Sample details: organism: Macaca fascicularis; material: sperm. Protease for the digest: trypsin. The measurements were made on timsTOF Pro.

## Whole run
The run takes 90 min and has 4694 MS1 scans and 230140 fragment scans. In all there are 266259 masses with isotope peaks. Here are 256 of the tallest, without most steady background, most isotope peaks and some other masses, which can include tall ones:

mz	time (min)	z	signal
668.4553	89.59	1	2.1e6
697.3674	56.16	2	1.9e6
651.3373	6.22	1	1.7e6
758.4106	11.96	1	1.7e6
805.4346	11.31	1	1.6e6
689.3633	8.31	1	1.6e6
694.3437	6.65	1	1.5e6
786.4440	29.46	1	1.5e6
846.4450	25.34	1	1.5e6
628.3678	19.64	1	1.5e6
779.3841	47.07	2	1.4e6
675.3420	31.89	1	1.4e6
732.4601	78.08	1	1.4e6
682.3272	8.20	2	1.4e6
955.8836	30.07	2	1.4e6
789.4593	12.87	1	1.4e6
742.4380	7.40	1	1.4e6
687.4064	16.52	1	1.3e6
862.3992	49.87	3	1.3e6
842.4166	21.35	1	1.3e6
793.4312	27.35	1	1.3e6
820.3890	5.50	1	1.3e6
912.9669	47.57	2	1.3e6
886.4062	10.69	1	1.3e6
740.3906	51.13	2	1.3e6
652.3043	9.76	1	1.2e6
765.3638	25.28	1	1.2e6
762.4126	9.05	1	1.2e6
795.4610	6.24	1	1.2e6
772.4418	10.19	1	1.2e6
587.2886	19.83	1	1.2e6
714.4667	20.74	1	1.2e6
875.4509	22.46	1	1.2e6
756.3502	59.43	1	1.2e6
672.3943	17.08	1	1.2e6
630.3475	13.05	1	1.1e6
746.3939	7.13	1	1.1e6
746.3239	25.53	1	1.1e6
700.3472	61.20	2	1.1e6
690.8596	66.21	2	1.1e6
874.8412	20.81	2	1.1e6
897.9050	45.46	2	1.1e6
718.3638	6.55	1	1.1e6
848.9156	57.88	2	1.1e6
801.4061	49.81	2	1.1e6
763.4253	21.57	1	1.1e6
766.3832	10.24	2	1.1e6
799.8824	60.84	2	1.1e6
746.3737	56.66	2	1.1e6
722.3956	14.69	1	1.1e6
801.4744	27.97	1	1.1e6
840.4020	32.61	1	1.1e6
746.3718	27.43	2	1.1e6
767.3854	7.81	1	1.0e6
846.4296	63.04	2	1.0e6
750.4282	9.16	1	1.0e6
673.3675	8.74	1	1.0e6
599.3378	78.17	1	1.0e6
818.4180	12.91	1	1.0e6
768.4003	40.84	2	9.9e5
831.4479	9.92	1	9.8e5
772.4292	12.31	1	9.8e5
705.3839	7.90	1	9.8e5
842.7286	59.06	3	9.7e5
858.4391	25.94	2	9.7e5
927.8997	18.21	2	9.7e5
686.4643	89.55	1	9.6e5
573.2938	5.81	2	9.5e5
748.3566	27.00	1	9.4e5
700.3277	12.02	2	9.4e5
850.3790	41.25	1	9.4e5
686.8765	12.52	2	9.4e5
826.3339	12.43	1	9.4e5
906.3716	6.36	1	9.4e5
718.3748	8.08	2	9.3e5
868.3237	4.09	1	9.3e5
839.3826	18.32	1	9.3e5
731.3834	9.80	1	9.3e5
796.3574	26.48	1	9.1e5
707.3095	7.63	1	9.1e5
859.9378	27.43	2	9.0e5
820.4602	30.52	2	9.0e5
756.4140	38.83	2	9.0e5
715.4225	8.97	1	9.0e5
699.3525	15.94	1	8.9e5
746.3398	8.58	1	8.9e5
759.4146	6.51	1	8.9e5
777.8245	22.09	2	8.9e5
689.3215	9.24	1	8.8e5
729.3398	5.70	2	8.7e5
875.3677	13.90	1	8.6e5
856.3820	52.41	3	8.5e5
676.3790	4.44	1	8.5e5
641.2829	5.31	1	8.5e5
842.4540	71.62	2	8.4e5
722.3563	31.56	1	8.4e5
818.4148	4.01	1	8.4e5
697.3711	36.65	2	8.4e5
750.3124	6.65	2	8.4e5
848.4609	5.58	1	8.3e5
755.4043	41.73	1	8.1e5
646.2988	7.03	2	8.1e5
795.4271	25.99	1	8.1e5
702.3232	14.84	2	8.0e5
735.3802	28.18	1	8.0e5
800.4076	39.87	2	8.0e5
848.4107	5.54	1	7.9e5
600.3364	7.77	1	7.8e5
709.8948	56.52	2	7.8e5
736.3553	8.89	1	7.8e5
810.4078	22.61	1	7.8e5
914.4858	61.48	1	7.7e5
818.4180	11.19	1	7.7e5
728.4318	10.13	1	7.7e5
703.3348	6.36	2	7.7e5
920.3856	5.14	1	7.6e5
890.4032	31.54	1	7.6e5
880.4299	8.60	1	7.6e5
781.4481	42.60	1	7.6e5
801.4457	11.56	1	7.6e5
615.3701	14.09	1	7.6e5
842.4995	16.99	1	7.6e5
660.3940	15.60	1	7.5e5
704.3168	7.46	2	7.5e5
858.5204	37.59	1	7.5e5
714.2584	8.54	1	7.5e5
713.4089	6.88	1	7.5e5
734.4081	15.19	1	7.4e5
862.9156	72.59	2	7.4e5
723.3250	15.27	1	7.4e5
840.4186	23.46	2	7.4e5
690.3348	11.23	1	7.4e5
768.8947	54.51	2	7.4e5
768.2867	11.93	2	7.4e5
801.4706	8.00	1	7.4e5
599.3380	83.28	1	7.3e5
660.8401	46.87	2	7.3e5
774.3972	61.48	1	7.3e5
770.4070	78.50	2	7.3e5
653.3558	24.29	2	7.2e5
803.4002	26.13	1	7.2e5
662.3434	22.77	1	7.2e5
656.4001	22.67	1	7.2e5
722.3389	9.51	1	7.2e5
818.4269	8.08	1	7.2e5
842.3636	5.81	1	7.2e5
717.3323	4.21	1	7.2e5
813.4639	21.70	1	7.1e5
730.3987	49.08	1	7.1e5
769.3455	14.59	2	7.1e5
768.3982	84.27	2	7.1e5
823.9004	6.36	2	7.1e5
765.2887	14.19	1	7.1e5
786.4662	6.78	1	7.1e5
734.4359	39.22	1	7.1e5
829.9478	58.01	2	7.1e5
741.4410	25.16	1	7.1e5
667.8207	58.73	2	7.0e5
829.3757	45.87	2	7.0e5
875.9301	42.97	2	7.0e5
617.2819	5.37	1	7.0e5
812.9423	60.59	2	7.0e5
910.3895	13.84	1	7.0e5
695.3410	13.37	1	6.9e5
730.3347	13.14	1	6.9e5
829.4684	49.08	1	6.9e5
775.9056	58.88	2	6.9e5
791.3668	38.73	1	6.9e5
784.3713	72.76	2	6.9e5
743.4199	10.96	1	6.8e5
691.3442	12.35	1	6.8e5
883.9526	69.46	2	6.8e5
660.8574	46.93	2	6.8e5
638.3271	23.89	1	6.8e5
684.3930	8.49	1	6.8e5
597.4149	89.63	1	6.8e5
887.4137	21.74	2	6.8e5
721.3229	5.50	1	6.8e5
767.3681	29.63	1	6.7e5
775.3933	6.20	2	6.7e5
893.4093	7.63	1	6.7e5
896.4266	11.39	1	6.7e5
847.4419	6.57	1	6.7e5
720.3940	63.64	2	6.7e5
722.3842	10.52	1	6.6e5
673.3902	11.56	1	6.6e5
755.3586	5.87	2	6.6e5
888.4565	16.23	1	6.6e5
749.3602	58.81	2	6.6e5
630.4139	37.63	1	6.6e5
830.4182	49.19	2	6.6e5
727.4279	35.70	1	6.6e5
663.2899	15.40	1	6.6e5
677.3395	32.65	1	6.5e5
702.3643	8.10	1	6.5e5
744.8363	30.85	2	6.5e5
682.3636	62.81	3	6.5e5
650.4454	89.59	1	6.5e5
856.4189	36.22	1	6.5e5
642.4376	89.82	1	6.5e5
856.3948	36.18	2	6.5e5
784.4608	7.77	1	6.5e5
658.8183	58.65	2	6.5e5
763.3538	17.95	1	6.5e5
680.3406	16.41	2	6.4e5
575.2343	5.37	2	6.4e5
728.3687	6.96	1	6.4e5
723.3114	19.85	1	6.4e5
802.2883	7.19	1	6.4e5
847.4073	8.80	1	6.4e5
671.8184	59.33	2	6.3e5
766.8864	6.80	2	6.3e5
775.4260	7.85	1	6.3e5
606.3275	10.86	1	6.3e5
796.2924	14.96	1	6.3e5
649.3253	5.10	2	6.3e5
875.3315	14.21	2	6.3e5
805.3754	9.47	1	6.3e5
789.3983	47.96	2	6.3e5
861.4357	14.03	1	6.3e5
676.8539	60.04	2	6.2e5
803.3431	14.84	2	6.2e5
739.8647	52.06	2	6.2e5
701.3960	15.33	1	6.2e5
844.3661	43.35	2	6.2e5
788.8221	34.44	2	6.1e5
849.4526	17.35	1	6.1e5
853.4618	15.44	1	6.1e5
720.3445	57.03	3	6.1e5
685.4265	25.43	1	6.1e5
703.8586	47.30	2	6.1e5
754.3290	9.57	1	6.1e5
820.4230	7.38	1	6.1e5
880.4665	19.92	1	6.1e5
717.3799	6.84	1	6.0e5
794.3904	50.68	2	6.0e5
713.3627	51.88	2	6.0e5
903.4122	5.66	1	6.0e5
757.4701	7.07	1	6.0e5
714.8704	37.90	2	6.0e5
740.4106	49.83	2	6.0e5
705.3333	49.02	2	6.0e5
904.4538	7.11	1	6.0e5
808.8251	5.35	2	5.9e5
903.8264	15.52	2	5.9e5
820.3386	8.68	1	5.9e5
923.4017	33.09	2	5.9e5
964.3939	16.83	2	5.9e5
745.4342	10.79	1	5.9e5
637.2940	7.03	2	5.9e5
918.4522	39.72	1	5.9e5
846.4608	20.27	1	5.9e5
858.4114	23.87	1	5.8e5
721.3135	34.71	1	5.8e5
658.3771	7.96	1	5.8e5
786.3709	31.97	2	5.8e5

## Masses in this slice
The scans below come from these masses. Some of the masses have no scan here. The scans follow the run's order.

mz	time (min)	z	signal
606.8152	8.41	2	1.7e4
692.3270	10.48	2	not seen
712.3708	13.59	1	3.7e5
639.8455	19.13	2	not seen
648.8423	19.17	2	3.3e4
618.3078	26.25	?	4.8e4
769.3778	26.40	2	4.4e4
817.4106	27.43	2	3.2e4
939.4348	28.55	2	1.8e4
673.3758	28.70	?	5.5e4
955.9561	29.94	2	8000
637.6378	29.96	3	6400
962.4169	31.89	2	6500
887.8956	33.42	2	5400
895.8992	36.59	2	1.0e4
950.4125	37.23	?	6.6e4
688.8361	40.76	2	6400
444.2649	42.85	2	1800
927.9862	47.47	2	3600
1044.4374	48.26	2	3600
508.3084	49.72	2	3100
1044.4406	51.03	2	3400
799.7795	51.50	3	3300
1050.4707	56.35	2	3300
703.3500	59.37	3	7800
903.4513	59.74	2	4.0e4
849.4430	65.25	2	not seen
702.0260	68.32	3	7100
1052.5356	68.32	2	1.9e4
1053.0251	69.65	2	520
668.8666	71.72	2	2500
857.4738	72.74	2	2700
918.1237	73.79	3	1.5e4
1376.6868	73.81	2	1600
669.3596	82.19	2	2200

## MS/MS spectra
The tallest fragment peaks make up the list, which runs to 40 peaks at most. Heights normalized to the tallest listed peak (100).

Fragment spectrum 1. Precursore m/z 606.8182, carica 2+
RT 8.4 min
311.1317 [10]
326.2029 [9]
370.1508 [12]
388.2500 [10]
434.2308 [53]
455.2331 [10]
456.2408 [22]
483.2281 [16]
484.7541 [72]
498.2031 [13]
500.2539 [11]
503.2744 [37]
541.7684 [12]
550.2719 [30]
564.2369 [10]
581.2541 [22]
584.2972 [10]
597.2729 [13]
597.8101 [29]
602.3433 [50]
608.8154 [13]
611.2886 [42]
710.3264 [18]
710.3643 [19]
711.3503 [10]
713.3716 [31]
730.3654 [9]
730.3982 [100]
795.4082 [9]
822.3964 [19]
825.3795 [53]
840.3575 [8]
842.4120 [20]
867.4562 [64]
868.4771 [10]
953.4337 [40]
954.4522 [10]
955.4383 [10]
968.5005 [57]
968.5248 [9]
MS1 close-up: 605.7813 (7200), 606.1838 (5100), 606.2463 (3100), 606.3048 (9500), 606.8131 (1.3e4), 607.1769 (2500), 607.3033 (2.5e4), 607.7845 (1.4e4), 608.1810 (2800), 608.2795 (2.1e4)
Marked peaks: 370.1508 is internal MTH; 388.2500 is y3; 434.2308 is y7++; 455.2331 is a4; 456.2408 is internal VDQL; 483.2281 is b4; 484.7541 is y8++; 498.2031 is internal MTHQ; 503.2744 is y4; 550.2719 is y9++; 597.8101 is precursor-H2O++; 602.3433 is y5; 611.2886 is b5; 713.3716 is y6-NH3; 730.3982 is y6; 825.3795 is b7; 867.4562 is y7; 953.4337 is b8; 968.5005 is y8
Potential peptides:
  IMTHQVDQLK (confidence 0.99)

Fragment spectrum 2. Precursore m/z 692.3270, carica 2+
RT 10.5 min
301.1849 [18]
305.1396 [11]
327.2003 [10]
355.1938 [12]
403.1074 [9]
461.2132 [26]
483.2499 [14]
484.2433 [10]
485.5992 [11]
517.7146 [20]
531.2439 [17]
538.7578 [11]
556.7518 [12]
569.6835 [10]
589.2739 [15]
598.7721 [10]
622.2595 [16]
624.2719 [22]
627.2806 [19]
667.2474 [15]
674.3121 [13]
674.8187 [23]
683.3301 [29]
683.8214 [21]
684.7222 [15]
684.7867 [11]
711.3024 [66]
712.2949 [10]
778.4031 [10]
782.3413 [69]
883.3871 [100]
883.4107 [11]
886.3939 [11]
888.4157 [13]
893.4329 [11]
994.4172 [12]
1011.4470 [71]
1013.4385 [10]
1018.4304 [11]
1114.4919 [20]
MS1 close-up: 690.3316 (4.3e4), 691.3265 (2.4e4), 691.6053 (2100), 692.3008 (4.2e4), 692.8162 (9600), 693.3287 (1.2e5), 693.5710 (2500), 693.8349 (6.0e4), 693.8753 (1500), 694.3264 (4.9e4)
Marked peaks: 301.1849 is y3; 355.1938 is b4-H2O; 461.2132 is y4; 483.2499 is b5-H2O; 484.2433 is b5-NH3; 556.7518 is y10++; 624.2719 is y5; 627.2806 is y12-NH3++; 683.3301 is precursor-H2O++; 683.8214 is precursor-NH3++; 711.3024 is y6; 782.3413 is y7; 883.3871 is y8; 994.4172 is y9-NH3; 1011.4470 is y9
Potential peptides:
  LGTTQTASYC(cam)GPK (confidence 0.99)

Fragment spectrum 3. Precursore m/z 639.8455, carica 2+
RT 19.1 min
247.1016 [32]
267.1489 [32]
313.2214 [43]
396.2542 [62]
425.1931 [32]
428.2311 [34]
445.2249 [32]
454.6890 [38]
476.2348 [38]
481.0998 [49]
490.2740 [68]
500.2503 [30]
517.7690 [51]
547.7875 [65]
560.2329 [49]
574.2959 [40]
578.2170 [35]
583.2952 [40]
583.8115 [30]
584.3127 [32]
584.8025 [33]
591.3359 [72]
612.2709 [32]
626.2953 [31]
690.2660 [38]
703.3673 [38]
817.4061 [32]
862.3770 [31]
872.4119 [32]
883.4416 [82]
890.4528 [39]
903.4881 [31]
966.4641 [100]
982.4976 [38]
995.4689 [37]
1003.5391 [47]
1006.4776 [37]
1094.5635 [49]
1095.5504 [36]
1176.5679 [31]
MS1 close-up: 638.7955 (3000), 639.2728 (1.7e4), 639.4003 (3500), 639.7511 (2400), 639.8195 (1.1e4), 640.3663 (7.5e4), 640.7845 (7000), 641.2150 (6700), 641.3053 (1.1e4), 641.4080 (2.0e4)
Marked peaks: 313.2214 is b3; 396.2542 is b4; 445.2249 is internal ETTL; 547.7875 is y9++; 574.2959 is y10-H2O++; 583.2952 is y10++; 591.3359 is y5; 883.4416 is y7; 890.4528 is b8; 966.4641 is y8; 1003.5391 is b9; 1094.5635 is y9
Potential peptides:
  LAKT(-h2o)YETTLEK (confidence 0.85)

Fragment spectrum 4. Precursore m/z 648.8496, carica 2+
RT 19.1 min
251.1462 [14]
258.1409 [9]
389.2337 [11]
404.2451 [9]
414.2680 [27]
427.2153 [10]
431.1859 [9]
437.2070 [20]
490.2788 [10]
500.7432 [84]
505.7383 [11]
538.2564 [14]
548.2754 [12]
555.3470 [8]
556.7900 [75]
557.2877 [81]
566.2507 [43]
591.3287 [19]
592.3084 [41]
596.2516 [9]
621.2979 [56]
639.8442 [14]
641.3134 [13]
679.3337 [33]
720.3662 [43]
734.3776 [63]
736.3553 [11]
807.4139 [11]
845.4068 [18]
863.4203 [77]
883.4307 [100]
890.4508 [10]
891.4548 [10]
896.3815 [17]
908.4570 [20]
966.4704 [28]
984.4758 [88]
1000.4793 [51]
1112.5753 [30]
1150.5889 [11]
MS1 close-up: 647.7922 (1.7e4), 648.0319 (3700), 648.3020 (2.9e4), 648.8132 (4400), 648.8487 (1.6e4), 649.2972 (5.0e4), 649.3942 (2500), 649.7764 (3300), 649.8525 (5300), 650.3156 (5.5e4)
Compared with scan 3, the neutral mass is about 18.01 Da heavier. Shared peaks include that scan's y5 and y7. Shifted by that mass, divided by the ion's charge: that scan's b4 to 414.2680, b8 to 908.4570, y8 to 984.4758, y9 to 1112.5753, y9++ to 556.7900.
Marked peaks: 258.1409 is y2-H2O; 389.2337 is y3; 414.2680 is b4; 490.2788 is y4; 548.2754 is y9-NH3++; 556.7900 is y9++; 557.2877 is y9++ isotope; 591.3287 is y5; 592.3084 is y10++; 639.8442 is precursor-H2O++; 720.3662 is y6; 807.4139 is b7; 883.4307 is y7; 890.4508 is b8-H2O; 891.4548 is b8-H2O isotope; 908.4570 is b8; 966.4704 is y8-H2O; 984.4758 is y8; 1112.5753 is y9; 1150.5889 is b10
Potential peptides:
  LAKTYETTLEK (confidence 0.99)

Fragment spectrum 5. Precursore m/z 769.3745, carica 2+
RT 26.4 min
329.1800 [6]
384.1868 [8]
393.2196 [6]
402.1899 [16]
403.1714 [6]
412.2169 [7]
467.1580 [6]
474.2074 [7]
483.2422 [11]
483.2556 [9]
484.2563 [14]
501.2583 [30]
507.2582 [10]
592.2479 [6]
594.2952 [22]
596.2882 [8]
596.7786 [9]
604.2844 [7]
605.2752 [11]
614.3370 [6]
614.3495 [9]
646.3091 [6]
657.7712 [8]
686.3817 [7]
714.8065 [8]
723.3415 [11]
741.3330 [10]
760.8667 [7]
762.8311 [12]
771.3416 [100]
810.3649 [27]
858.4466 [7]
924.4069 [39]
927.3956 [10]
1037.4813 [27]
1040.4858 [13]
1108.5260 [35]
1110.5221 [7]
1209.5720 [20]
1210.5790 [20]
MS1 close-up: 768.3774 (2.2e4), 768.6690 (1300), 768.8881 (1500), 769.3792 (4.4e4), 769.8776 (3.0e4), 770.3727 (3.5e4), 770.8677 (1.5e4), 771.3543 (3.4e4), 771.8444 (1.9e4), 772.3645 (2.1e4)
Marked peaks: 329.1800 is b4; 393.2196 is y3; 412.2169 is b5-H2O; 483.2556 is b6-H2O; 501.2583 is b6; 507.2582 is y4; 594.2952 is y5; 596.2882 is y11-H2O++; 596.7786 is y11-NH3++; 614.3495 is b7; 646.3091 is y12-NH3++; 723.3415 is y6; 760.8667 is precursor-NH3++; 810.3649 is y7; 924.4069 is y8; 1037.4813 is y9; 1108.5260 is y10; 1209.5720 is y11; 1210.5790 is y11 isotope
Potential peptides:
  SAAVTALNSESNFAR (confidence 0.99)

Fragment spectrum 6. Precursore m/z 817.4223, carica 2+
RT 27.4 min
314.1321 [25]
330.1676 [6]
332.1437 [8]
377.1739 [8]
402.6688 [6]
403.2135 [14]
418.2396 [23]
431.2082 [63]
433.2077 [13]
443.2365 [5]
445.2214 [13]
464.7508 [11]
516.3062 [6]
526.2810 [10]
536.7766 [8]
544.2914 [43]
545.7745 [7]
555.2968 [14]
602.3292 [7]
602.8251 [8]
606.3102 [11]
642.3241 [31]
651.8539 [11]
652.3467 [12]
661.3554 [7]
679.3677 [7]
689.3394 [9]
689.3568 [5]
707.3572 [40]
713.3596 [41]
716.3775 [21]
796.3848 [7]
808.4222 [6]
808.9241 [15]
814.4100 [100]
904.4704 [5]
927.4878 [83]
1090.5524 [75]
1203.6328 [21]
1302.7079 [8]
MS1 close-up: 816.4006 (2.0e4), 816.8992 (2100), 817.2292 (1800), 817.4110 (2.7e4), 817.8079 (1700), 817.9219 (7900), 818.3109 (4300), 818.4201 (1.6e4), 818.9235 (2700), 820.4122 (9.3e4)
Marked peaks: 314.1321 is b3-H2O; 332.1437 is b3; 403.2135 is a4; 418.2396 is y4; 431.2082 is b4; 526.2810 is b5-H2O; 536.7766 is y10-H2O++; 544.2914 is b5; 545.7745 is y10++; 555.2968 is y5; 602.3292 is y11++; 602.8251 is y11++ isotope; 642.3241 is y6; 651.8539 is y12++; 689.3568 is b6-H2O; 707.3572 is b6; 713.3596 is y7; 716.3775 is y13++; 796.3848 is y8-H2O; 808.4222 is precursor-H2O++; 808.9241 is precursor-NH3++; 814.4100 is y8; 927.4878 is y9; 1090.5524 is y10; 1203.6328 is y11; 1302.7079 is y12
Potential peptides:
  TTEVLYITASHSVGR (confidence 0.99)

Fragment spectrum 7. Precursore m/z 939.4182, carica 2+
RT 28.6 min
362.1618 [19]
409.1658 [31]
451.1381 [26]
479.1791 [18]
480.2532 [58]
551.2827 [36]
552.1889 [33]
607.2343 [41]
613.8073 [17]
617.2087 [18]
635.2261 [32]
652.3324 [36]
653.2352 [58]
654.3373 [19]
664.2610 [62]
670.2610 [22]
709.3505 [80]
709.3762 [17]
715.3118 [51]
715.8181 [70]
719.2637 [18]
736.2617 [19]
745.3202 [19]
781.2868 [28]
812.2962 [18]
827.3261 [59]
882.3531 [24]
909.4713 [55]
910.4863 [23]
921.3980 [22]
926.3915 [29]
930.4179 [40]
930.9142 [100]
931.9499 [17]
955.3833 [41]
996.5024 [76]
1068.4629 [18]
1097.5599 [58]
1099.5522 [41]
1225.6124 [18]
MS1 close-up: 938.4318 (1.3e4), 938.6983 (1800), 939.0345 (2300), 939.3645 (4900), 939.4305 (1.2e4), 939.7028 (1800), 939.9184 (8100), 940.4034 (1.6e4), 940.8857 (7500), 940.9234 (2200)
Marked peaks: 480.2532 is y4; 551.2827 is y5; 552.1889 is b5; 635.2261 is b6-H2O; 652.3324 is y6; 653.2352 is b6; 709.3505 is y7; 781.2868 is b7; 882.3531 is b8; 909.4713 is y9; 930.4179 is precursor-H2O++; 930.9142 is precursor-NH3++; 996.5024 is y10; 1097.5599 is y11; 1225.6124 is y12
Potential peptides:
  GSYEDTQTSSLGTASAFR (confidence 0.99)

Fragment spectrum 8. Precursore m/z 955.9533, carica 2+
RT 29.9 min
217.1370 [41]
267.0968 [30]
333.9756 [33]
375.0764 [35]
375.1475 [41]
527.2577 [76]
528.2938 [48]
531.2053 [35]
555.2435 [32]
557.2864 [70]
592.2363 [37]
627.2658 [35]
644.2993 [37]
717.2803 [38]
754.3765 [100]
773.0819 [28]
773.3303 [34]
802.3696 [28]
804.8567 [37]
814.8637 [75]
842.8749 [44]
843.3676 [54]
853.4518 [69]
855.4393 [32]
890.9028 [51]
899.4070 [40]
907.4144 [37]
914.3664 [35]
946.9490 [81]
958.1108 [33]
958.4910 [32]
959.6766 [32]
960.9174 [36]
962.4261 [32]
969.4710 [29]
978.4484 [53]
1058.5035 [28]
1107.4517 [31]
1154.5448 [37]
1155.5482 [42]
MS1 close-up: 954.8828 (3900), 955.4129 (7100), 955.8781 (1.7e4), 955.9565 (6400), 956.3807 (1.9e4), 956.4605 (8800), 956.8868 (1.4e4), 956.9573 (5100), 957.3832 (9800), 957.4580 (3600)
Marked peaks: 527.2577 is y4; 557.2864 is b6; 754.3765 is y6; 842.8749 is y15++; 853.4518 is y7; 890.9028 is y16-NH3++; 899.4070 is y16++; 946.9490 is precursor-H2O++; 1154.5448 is y9; 1155.5482 is y9 isotope
Potential peptides:
  IIGGDTEAWDVQVHDQK (confidence 0.90)

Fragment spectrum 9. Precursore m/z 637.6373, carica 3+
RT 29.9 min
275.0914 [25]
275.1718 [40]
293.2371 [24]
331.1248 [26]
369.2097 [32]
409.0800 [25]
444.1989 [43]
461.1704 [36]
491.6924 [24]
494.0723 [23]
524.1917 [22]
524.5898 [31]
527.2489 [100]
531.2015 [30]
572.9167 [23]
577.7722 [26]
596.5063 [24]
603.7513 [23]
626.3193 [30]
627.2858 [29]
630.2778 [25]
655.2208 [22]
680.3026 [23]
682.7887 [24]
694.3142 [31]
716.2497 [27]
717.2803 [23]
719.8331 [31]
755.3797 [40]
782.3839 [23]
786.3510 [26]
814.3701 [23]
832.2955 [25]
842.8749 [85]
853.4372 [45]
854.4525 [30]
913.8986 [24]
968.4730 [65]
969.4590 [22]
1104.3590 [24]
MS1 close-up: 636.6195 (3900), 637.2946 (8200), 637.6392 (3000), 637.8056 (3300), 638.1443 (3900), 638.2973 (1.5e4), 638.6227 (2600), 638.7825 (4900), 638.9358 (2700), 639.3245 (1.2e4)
The same neutral mass as scan 8, at another charge and at about the same time. Recurring here: that scan's y4, y7 and y15++.
Marked peaks: 275.1718 is y2; 527.2489 is y4; 577.7722 is y9++; 626.3193 is y5; 719.8331 is y12-NH3++; 814.3701 is y14++; 842.8749 is y15++; 853.4372 is y7; 968.4730 is y8
Potential peptides:
  IIGGDTEAWDVQVHDQK (confidence 0.99)

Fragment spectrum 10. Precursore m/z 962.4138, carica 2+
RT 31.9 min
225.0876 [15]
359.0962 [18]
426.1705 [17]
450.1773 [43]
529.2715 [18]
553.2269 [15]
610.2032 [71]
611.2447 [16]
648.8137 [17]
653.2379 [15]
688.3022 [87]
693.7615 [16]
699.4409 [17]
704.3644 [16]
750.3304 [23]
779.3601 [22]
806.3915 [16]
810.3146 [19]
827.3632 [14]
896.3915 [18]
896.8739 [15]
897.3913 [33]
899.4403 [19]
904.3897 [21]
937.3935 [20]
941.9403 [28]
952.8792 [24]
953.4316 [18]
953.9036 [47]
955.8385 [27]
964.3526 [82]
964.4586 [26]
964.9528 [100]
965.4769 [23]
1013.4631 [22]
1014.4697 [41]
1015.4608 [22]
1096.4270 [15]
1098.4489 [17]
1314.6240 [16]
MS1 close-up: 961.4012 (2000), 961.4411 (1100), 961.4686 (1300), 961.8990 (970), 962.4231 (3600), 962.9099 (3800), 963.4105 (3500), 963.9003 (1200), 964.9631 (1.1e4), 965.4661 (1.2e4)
Marked peaks: 450.1773 is y4; 610.2032 is y5; 648.8137 is b11-H2O++; 688.3022 is b5; 810.3146 is y7; 896.3915 is b15++; 896.8739 is y15-H2O++; 953.9036 is precursor-NH3++; 1013.4631 is b8; 1314.6240 is b11
Potential peptides:
  LREEC(cam)PLDTSLC(cam)TDTN (confidence 0.85)

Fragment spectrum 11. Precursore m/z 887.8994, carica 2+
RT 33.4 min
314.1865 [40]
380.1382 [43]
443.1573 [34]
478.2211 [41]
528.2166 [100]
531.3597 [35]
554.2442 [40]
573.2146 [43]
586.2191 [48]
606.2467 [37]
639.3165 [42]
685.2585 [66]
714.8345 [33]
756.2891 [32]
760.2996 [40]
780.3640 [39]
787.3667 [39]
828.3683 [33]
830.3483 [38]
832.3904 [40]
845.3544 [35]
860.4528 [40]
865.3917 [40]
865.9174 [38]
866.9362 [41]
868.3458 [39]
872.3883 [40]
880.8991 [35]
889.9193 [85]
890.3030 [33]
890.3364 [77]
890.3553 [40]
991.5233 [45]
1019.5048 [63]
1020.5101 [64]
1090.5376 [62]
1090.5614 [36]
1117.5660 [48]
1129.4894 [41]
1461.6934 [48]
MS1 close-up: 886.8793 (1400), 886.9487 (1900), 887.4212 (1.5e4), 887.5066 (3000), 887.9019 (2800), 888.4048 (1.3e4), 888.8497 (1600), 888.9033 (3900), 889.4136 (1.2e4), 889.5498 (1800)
Marked peaks: 685.2585 is b6; 756.2891 is b7; 1019.5048 is y9; 1020.5101 is y9 isotope; 1090.5614 is y10
Potential peptides:
  SEMAHEAVELTAAEMR (confidence 0.25)

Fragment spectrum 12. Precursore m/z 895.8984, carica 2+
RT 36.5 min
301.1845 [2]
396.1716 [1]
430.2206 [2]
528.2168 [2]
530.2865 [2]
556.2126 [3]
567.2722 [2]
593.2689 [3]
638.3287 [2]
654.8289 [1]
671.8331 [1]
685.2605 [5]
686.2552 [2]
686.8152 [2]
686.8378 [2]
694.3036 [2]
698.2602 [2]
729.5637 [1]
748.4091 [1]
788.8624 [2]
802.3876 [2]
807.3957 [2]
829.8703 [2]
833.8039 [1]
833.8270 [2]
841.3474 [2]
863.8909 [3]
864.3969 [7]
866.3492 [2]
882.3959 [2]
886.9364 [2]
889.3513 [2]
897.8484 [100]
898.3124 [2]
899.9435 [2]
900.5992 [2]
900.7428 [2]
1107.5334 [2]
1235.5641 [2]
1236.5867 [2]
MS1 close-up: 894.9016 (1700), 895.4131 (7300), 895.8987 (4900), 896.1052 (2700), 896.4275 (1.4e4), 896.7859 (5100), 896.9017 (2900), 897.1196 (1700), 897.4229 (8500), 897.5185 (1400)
Marked peaks: 556.2126 is b5; 593.2689 is y5; 654.8289 is y12-CH4SO++; 685.2605 is b6; 686.8378 is y12++; 807.3957 is y7
Potential peptides:
  SEMAHEAVELTAAEM(ox)R (confidence 0.65)

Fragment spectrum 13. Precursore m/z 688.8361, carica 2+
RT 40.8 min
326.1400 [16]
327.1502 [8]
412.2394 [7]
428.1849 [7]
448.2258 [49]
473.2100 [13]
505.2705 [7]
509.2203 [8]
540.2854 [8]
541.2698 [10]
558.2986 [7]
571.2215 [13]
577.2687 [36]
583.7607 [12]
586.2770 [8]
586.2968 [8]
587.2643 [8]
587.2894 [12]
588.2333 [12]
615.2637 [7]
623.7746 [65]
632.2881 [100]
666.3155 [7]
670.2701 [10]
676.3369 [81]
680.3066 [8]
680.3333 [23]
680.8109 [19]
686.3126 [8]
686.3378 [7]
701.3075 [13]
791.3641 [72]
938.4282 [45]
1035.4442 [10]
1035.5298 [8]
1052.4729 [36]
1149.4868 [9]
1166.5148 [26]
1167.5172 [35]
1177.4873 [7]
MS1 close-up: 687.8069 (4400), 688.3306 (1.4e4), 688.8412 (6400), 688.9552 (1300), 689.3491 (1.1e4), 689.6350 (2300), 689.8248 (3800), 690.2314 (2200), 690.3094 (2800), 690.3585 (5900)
Marked peaks: 326.1400 is internal PNN; 448.2258 is y4; 473.2100 is internal PNNF; 558.2986 is a5; 577.2687 is y5; 583.7607 is y10++; 586.2968 is b5; 588.2333 is internal PNNFD; 623.7746 is y11-NH3++; 632.2881 is y11++; 676.3369 is y6; 680.3066 is precursor-NH3++; 791.3641 is y7; 938.4282 is y8; 1035.4442 is y9-NH3; 1052.4729 is y9; 1149.4868 is y10-NH3; 1166.5148 is y10; 1167.5172 is y10 isotope
Potential peptides:
  LPNNFDVEAAMR (confidence 0.90)

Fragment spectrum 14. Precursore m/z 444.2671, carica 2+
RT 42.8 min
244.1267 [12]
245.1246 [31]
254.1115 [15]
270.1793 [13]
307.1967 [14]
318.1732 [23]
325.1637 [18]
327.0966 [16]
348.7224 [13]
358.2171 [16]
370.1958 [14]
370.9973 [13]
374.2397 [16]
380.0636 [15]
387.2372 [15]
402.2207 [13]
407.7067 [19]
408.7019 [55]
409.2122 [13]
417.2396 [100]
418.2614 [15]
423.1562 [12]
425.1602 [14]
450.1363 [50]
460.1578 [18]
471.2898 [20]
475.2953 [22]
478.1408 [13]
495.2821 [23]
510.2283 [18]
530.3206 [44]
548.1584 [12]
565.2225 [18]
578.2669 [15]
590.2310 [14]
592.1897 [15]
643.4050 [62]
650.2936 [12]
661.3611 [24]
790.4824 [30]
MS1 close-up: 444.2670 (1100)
Marked peaks: 244.1267 is y2-NH3; 245.1246 is b2; 270.1793 is internal LVG; 318.1732 is y3; 374.2397 is internal FLL; 417.2396 is y4; 471.2898 is b4; 530.3206 is y5; 643.4050 is y6
Potential peptides:
  PFLLVGNK (confidence 0.99)

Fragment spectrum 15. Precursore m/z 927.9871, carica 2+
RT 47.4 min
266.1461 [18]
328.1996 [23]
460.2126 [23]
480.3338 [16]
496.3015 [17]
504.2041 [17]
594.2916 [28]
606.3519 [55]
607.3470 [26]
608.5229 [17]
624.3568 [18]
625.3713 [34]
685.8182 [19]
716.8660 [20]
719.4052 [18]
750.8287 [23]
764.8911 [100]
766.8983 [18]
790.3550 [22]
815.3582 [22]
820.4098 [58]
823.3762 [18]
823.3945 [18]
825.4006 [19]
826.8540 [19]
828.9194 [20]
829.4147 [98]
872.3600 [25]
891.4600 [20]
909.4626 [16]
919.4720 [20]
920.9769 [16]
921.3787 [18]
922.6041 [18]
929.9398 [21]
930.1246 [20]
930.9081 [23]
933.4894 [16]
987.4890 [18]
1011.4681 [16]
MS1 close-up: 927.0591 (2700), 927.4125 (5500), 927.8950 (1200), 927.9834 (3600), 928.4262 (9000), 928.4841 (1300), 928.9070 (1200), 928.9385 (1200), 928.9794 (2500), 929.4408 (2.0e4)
Marked peaks: 606.3519 is b6-H2O; 607.3470 is b6-NH3; 764.8911 is y14++; 820.4098 is y15-NH3++; 828.9194 is y15++; 919.4720 is precursor-NH3++
Potential peptides:
  VVQPSLPDSNTITQDLK (confidence 0.60)

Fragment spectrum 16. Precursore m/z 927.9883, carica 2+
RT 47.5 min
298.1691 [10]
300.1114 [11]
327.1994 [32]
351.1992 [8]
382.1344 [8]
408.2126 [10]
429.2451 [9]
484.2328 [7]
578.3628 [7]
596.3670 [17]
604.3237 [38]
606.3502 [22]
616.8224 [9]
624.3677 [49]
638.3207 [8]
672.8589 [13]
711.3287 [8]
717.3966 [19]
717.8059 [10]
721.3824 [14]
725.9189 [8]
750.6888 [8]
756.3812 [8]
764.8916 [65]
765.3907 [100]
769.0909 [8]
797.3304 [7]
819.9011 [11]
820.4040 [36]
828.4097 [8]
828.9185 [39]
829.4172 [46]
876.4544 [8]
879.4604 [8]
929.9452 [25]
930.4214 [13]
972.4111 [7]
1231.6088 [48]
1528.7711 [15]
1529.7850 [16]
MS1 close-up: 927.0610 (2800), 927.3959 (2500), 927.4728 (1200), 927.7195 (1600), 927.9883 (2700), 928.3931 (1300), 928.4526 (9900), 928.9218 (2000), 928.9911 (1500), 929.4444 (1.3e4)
Marked peaks: 327.1994 is b3; 604.3237 is y5; 606.3502 is b6-H2O; 624.3677 is b6; 756.3812 is y14-NH3++; 764.8916 is y14++; 765.3907 is y14++ isotope; 820.4040 is y15-NH3++; 828.9185 is y15++; 829.4172 is y15++ isotope; 1231.6088 is y11; 1528.7711 is y14; 1529.7850 is y14 isotope
Potential peptides:
  VVQPSLPDSNTITQDLK (confidence 0.90)

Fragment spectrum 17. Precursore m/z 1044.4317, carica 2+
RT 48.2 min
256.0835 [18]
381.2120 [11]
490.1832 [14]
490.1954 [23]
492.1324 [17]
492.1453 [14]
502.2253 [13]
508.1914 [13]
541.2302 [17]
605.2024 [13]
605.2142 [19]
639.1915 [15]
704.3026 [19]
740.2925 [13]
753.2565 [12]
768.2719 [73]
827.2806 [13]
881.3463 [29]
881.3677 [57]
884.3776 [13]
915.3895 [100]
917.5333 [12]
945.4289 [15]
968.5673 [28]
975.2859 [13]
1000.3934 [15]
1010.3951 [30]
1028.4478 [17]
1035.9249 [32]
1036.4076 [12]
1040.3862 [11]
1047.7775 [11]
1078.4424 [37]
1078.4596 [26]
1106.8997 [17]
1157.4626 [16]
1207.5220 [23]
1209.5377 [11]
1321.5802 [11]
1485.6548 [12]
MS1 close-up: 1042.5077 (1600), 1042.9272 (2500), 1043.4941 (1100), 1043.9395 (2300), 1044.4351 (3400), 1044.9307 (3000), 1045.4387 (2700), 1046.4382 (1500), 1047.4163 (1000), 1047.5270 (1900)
Marked peaks: 381.2120 is y3; 490.1954 is b4; 492.1324 is internal C(cam)DTD; 541.2302 is y4; 605.2142 is b5; 704.3026 is y5; 740.2925 is a6; 768.2719 is b6; 881.3677 is b7; 915.3895 is y7; 1010.3951 is b8; 1035.9249 is precursor-NH3++; 1078.4596 is y8; 1207.5220 is y9
Potential peptides:
  IC(cam)DTDYIQ(deam)YPNYC(cam)SFK (confidence 0.65)
  IC(cam)DTDYIQYPNYC(cam)SFK isolated at M+1 (confidence 0.30)
A deamidated peptide is hard to tell from a heavier isotope of the unmodified one.

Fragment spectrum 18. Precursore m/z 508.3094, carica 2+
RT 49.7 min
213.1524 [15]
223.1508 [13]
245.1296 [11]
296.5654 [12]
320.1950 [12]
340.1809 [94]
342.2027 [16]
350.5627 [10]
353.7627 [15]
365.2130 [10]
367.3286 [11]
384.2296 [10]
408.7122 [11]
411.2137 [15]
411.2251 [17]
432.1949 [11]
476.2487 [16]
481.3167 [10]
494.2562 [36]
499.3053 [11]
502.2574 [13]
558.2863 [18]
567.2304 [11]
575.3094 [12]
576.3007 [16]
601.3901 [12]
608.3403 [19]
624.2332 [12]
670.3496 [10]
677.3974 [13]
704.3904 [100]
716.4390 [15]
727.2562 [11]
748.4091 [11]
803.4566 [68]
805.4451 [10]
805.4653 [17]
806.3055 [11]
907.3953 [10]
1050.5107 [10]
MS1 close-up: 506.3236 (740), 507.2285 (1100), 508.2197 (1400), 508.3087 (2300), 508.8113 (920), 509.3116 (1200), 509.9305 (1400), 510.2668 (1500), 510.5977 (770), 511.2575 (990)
Marked peaks: 365.2130 is y3; 411.2251 is internal PLEA; 476.2487 is y4-H2O; 494.2562 is y4; 499.3053 is precursor-H2O++; 704.3904 is y6; 803.4566 is y7
Potential peptides:
  VIVPLEAFK (confidence 0.70)

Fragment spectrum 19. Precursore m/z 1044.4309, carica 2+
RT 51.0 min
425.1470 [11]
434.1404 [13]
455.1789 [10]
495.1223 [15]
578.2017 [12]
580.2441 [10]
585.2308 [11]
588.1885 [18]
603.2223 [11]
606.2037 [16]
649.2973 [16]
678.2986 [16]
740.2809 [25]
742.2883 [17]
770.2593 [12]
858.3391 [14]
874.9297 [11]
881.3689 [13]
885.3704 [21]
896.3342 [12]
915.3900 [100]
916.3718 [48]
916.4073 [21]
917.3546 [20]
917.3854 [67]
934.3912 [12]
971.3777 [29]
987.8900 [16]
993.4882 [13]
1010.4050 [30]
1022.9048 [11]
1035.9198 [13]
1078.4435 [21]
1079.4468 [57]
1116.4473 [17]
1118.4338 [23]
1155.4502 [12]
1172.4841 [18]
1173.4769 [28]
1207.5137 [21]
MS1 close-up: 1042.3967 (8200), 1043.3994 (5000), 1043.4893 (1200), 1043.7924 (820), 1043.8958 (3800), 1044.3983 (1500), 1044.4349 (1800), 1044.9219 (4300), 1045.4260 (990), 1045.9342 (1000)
Marked peaks: 881.3689 is b7; 916.3718 is y7; 987.8900 is y15++; 1035.9198 is precursor-NH3++; 1079.4468 is y8; 1155.4502 is b9-NH3; 1172.4841 is b9; 1207.5137 is y9
Potential peptides:
  IC(cam)DTDYIQYPN(deam)YC(cam)SFK (confidence 0.35)
  IC(cam)DTDYIQ(deam)YPNYC(cam)SFK (confidence 0.20)
Localization is not certain.

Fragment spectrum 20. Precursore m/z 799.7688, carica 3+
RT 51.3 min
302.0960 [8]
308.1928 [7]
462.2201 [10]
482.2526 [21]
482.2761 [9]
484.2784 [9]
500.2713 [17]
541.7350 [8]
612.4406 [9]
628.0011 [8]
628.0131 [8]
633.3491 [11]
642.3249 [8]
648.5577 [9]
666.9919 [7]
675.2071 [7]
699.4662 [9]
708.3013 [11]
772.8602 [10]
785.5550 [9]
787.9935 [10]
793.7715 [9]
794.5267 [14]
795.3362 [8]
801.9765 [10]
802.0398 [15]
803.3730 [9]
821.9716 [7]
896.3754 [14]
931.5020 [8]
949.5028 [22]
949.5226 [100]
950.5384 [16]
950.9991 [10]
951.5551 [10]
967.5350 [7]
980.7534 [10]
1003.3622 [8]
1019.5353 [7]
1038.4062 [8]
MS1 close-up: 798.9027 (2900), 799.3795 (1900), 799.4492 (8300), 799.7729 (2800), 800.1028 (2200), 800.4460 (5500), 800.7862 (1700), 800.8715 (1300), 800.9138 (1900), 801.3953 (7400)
Marked peaks: 482.2526 is b5-H2O; 482.2761 is b9++; 484.2784 is y9++; 500.2713 is b5; 793.7715 is precursor-H2O+++; 949.5226 is y17++; 950.5384 is y9-NH3
Potential peptides:
  GLESLPPLRPQQNPVLPVTGER (confidence 0.60)

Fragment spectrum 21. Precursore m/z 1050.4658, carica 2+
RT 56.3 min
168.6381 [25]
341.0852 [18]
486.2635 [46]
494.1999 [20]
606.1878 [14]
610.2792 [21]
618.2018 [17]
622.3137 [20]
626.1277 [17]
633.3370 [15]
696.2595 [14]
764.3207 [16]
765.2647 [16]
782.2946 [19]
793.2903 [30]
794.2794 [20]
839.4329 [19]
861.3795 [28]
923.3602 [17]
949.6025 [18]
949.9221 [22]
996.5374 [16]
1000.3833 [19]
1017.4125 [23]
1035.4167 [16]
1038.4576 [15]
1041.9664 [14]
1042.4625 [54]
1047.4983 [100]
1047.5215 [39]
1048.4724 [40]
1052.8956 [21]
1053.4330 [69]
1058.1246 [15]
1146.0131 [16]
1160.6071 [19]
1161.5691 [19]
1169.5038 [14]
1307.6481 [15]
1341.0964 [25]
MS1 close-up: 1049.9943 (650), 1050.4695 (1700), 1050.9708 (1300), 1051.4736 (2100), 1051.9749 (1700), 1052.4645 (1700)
Marked peaks: 486.2635 is y4; 494.1999 is internal C(cam)SVF; 633.3370 is y5; 793.2903 is b7; 1035.4167 is b9-H2O; 1041.9664 is precursor-NH3++; 1047.5215 is y9; 1053.4330 is b9; 1160.6071 is y10; 1307.6481 is y11
Potential peptides:
  GTC(cam)QC(cam)SVFLPDTTFPVDR (confidence 0.90)

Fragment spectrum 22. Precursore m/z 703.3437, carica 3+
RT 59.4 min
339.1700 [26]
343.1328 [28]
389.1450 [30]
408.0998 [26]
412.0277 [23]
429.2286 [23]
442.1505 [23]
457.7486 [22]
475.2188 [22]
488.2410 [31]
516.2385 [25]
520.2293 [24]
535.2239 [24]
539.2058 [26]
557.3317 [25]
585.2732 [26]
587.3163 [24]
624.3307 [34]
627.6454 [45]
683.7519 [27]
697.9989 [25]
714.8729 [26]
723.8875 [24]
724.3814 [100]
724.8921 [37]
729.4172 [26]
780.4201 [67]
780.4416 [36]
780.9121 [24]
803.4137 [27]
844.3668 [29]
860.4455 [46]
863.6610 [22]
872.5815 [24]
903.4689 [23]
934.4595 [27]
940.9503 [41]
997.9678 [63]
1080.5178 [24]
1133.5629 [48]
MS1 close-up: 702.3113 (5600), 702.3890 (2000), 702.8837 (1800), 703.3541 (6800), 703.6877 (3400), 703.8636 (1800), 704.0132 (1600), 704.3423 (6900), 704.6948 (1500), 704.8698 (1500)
Marked peaks: 389.1450 is b3; 488.2410 is y4; 714.8729 is y13-H2O++; 723.8875 is y13++; 729.4172 is y6; 780.4201 is y14++; 844.3668 is b7-H2O; 860.4455 is y15++; 903.4689 is y8; 997.9678 is y17++; 1133.5629 is y10
Potential peptides:
  LDC(cam)C(cam)ISLLTESSLKPTDR (confidence 0.90)

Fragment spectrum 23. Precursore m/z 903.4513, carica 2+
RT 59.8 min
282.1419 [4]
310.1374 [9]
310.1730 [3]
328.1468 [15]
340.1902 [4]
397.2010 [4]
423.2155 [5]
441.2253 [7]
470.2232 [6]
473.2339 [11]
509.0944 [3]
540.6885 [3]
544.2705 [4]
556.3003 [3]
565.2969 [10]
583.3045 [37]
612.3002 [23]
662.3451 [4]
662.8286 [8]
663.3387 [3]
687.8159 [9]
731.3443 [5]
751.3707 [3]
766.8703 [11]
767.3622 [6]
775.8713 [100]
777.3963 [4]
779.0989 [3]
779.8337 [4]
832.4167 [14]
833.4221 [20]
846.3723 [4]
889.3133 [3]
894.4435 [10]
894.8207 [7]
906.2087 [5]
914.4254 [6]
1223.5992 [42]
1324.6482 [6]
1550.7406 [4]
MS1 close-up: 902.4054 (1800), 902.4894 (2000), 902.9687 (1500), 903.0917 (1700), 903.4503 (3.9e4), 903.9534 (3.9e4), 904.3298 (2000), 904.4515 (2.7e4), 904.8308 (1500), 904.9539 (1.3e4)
Marked peaks: 310.1374 is internal PET-H2O; 310.1730 is y2; 328.1468 is internal PET; 473.2339 is y3; 544.2705 is y4; 565.2969 is b6-H2O; 583.3045 is b6; 612.3002 is y10++; 662.3451 is b7-H2O; 662.8286 is y11++; 766.8703 is y13-H2O++; 767.3622 is y13-NH3++; 775.8713 is y13++; 777.3963 is b8; 832.4167 is y14++; 894.4435 is precursor-H2O++; 1223.5992 is y10; 1324.6482 is y11; 1550.7406 is y13
Potential peptides:
  AALPETPPAIDWAYYK (confidence 0.90)

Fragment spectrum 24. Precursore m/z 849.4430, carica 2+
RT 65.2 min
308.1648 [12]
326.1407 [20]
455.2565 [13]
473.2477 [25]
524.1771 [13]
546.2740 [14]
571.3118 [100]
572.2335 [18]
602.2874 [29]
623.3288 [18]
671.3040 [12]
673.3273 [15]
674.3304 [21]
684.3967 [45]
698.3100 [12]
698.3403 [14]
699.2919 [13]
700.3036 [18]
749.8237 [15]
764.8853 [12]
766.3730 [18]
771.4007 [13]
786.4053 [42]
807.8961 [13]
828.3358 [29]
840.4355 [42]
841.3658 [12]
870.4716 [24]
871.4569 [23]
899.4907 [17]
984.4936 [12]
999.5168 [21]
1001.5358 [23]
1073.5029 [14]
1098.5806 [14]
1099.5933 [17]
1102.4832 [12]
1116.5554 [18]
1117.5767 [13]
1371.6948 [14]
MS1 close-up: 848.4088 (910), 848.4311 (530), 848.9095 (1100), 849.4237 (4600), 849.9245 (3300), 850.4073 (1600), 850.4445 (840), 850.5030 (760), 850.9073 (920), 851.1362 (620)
Marked peaks: 455.2565 is b5; 473.2477 is y4; 602.2874 is y5; 673.3273 is y6; 698.3403 is b7; 786.4053 is y7; 840.4355 is precursor-H2O++; 899.4907 is y8; 1371.6948 is y12
Potential peptides:
  IGGVQQDTILAEGLHF (confidence 0.99)

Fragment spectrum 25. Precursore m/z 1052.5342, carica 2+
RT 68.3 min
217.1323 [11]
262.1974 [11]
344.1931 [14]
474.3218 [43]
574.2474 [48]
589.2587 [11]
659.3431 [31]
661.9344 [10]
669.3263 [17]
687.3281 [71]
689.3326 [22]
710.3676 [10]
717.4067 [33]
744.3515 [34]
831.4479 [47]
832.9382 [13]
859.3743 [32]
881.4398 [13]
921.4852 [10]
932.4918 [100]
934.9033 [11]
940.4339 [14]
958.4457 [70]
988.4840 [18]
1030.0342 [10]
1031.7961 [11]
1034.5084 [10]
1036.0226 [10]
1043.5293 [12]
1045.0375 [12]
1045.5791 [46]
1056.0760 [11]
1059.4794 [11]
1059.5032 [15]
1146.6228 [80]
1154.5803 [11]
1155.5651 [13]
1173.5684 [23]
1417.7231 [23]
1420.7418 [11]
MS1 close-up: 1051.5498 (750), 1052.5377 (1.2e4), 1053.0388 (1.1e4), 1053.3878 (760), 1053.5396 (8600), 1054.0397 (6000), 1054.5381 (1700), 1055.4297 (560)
Marked peaks: 217.1323 is a2; 344.1931 is b3; 474.3218 is y4; 574.2474 is b5; 669.3263 is b6-H2O; 687.3281 is b6; 717.4067 is y7; 744.3515 is b7; 831.4479 is y8; 859.3743 is b8; 932.4918 is y9; 940.4339 is b9-H2O; 958.4457 is b9; 1043.5293 is precursor-H2O++; 1045.5791 is y10; 1059.5032 is b10; 1146.6228 is y11; 1417.7231 is y14
Potential peptides:
  MLVDDIGDVTITNDGATILK (confidence 0.99)

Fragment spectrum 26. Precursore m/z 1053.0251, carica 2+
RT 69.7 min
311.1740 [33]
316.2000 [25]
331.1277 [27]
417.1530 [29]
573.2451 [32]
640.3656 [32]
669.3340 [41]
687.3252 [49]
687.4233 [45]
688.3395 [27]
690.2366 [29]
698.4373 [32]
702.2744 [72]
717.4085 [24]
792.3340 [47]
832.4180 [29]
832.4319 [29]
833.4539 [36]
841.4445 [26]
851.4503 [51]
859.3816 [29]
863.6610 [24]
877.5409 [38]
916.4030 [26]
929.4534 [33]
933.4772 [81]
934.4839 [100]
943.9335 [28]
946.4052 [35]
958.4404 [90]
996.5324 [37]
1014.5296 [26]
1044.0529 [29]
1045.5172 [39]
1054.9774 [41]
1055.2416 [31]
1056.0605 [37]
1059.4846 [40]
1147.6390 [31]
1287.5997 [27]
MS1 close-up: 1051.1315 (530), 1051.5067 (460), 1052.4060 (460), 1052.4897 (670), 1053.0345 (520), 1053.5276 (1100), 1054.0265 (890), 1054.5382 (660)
Relative to scan 25, the neutral mass is about 0.98 Da heavier. The peaks in common include that scan's b6, b8, b9, b10 and y7. Moved by the same mass: that scan's y8 to 832.4319, y9 to 933.4772.
Marked peaks: 316.2000 is a3; 669.3340 is b6-H2O; 687.3252 is b6; 717.4085 is y7; 832.4319 is y8; 859.3816 is b8; 933.4772 is y9; 958.4404 is b9; 1059.4846 is b10; 1147.6390 is y11
Potential peptides:
  MLVDDIGDVTITN(deam)DGATILK (confidence 0.80)

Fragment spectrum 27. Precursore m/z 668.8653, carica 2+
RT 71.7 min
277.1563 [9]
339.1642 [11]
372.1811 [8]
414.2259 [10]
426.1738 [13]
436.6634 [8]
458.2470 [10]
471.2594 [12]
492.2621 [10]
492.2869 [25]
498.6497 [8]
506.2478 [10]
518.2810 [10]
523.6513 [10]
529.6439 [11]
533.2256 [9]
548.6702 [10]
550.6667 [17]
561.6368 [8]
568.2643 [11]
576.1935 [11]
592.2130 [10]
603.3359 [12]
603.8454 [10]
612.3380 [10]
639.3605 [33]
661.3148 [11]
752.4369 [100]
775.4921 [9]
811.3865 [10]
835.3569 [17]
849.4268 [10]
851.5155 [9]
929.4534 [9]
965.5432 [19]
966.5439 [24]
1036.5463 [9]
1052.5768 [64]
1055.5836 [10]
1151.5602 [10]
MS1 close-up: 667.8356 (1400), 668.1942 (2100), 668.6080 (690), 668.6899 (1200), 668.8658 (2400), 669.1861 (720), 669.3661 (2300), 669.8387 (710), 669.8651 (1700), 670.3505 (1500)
Marked peaks: 372.1811 is b4; 492.2869 is y4; 518.2810 is y9-NH3++; 568.2643 is b6-NH3; 603.3359 is y11-NH3++; 639.3605 is y5; 752.4369 is y6; 851.5155 is y7; 965.5432 is y8; 1052.5768 is y9
Potential peptides:
  NGLSNVLFFGLR (confidence 0.99)

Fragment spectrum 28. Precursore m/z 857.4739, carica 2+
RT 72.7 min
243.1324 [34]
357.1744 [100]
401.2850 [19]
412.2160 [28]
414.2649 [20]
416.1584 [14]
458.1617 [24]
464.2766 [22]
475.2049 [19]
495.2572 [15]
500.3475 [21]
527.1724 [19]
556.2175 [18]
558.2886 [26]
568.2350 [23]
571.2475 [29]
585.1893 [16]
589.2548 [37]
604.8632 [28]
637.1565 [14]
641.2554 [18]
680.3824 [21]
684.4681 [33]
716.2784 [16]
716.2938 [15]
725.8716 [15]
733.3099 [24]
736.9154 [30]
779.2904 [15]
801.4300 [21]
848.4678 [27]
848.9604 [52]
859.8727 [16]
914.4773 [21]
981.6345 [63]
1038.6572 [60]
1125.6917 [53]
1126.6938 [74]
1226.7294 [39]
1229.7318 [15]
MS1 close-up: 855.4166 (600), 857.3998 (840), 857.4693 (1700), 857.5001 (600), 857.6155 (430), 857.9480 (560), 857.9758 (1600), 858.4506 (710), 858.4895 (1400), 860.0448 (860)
Marked peaks: 243.1324 is b2; 357.1744 is b3; 401.2850 is y3; 500.3475 is y4; 571.2475 is b5-H2O; 589.2548 is b5; 604.8632 is y12-H2O++; 684.4681 is y6; 716.2938 is b7-NH3; 733.3099 is b7; 848.4678 is precursor-H2O++; 848.9604 is precursor-NH3++; 981.6345 is y9; 1038.6572 is y10; 1125.6917 is y11; 1126.6938 is y11 isotope; 1226.7294 is y12
Potential peptides:
  IENMTSGPSLALVLLR (confidence 0.99)

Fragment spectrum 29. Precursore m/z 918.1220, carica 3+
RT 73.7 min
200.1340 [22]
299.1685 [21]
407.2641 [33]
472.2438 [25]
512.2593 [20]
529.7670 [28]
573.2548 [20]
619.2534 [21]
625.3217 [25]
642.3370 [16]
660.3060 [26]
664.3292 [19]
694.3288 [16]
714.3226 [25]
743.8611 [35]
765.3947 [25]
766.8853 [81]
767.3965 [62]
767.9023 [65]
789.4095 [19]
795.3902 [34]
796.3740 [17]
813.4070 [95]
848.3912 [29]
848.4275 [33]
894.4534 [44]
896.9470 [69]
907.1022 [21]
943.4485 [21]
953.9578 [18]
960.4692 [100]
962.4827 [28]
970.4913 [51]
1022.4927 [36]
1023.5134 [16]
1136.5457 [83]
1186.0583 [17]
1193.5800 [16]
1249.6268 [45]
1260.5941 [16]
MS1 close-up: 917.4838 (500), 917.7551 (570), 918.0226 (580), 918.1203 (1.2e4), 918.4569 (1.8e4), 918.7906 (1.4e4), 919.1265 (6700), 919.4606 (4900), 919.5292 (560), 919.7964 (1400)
Marked peaks: 299.1685 is b3; 407.2641 is y3; 625.3217 is y10++; 765.3947 is y6; 766.8853 is y13++; 795.3902 is b8-H2O; 796.3740 is b8-NH3; 813.4070 is b8; 848.4275 is y14++; 894.4534 is y7; 896.9470 is y15++; 943.4485 is b9-NH3; 960.4692 is b9; 970.4913 is y16++; 1022.4927 is y8; 1136.5457 is y9; 1249.6268 is y10
Potential peptides:
  GQLATDQVFPYPSVLNQEQTEFLK (confidence 0.90)

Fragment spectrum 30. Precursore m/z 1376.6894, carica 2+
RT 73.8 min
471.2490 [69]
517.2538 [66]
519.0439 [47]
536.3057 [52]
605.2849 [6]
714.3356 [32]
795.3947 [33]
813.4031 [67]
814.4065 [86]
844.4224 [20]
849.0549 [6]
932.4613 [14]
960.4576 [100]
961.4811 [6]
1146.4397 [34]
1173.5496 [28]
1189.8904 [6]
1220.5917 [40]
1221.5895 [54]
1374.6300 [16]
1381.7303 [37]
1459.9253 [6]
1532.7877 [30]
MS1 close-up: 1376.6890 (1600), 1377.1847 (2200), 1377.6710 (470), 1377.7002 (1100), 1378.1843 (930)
Marked peaks: 471.2490 is b5; 536.3057 is y4; 714.3356 is b7; 795.3947 is b8-H2O; 813.4031 is b8; 960.4576 is b9; 961.4811 is y16-H2O++; 1220.5917 is b11; 1221.5895 is b11 isotope; 1532.7877 is y13
Potential peptides:
  GQLATDQVFPYPSVLNQEQTEFLK (confidence 0.60)

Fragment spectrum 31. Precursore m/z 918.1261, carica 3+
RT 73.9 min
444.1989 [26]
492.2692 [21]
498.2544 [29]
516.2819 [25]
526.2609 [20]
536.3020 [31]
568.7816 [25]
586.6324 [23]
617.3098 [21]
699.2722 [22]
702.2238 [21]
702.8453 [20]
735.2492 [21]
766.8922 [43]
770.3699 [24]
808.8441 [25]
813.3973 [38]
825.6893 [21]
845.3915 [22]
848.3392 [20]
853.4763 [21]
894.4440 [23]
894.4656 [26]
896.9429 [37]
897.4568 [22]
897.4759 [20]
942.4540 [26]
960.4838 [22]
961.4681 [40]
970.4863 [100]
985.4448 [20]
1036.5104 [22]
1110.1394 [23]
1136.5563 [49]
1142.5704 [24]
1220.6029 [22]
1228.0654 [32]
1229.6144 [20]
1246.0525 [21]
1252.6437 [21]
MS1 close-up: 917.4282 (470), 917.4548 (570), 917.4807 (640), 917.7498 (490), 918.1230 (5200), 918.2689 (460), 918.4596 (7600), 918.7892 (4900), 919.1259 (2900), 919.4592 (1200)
Same precursor as scan 29 and at about the same time. Shared peaks include scan 29's b8, b9, y7, y9, y13++, y15++ and y16++.
Marked peaks: 536.3020 is y4; 568.7816 is y9++; 766.8922 is y13++; 813.3973 is b8; 894.4656 is y7; 896.9429 is y15++; 942.4540 is b9-H2O; 960.4838 is b9; 970.4863 is y16++; 1136.5563 is y9; 1220.6029 is b11
Potential peptides:
  GQLATDQVFPYPSVLNQEQTEFLK (confidence 0.90)

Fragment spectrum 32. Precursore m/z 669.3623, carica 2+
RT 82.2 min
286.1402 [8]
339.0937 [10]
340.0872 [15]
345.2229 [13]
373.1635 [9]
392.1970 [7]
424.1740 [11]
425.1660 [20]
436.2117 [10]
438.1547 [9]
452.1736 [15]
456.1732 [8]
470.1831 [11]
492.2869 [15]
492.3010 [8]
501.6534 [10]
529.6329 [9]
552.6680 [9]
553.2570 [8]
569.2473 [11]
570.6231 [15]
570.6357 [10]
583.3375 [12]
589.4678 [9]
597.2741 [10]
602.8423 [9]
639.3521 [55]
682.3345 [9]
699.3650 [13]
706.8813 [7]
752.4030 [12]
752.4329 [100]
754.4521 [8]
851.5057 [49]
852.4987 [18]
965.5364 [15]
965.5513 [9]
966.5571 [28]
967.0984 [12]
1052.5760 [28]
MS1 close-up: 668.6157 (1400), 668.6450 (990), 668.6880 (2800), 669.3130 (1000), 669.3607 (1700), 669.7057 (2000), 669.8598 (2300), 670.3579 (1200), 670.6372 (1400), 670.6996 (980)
Compared with scan 27, the neutral mass is about 0.99 Da heavier. The peaks in common include scan 27's y4, y5, y6, y7, y8 and y9.
Marked peaks: 286.1402 is b3; 345.2229 is y3; 373.1635 is b4; 470.1831 is b5-NH3; 492.2869 is y4; 569.2473 is b6-NH3; 583.3375 is y10++; 602.8423 is y11-H2O++; 639.3521 is y5; 682.3345 is b7-NH3; 699.3650 is b7; 752.4329 is y6; 851.5057 is y7; 965.5513 is y8; 1052.5760 is y9
Potential peptides:
  N(deam)GLSNVLFFGLR (confidence 0.98)

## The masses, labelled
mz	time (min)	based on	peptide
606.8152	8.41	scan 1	IMTHQVDQLK
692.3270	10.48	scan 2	LGTTQTASYC(cam)GPK
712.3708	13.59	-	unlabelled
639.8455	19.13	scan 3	LAKT(-h2o)YETTLEK
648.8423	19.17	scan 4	LAKTYETTLEK
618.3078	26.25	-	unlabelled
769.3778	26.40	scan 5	SAAVTALNSESNFAR
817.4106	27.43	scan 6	TTEVLYITASHSVGR
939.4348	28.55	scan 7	GSYEDTQTSSLGTASAFR
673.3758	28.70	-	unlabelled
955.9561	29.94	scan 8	IIGGDTEAWDVQVHDQK
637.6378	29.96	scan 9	IIGGDTEAWDVQVHDQK
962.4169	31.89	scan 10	LREEC(cam)PLDTSLC(cam)TDTN
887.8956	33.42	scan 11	SEMAHEAVELTAAEMR (only a guess)
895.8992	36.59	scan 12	SEMAHEAVELTAAEM(ox)R (uncertain)
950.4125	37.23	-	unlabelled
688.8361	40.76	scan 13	LPNNFDVEAAMR
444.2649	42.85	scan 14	PFLLVGNK
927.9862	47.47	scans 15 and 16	VVQPSLPDSNTITQDLK
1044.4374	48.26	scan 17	IC(cam)DTDYIQ(deam)YPNYC(cam)SFK (uncertain)
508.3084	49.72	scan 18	VIVPLEAFK (uncertain)
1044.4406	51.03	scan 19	IC(cam)DTDYIQYPN(deam)YC(cam)SFK (only a guess)
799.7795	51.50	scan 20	GLESLPPLRPQQNPVLPVTGER (uncertain)
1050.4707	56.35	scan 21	GTC(cam)QC(cam)SVFLPDTTFPVDR
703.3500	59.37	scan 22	LDC(cam)C(cam)ISLLTESSLKPTDR
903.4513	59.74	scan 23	AALPETPPAIDWAYYK
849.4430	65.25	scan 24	IGGVQQDTILAEGLHF
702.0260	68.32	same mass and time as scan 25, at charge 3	MLVDDIGDVTITNDGATILK
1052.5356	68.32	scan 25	MLVDDIGDVTITNDGATILK
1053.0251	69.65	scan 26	MLVDDIGDVTITN(deam)DGATILK (uncertain)
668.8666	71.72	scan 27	NGLSNVLFFGLR
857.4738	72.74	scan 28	IENMTSGPSLALVLLR
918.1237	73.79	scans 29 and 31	GQLATDQVFPYPSVLNQEQTEFLK
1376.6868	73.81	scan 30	GQLATDQVFPYPSVLNQEQTEFLK (uncertain)
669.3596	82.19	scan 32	N(deam)GLSNVLFFGLR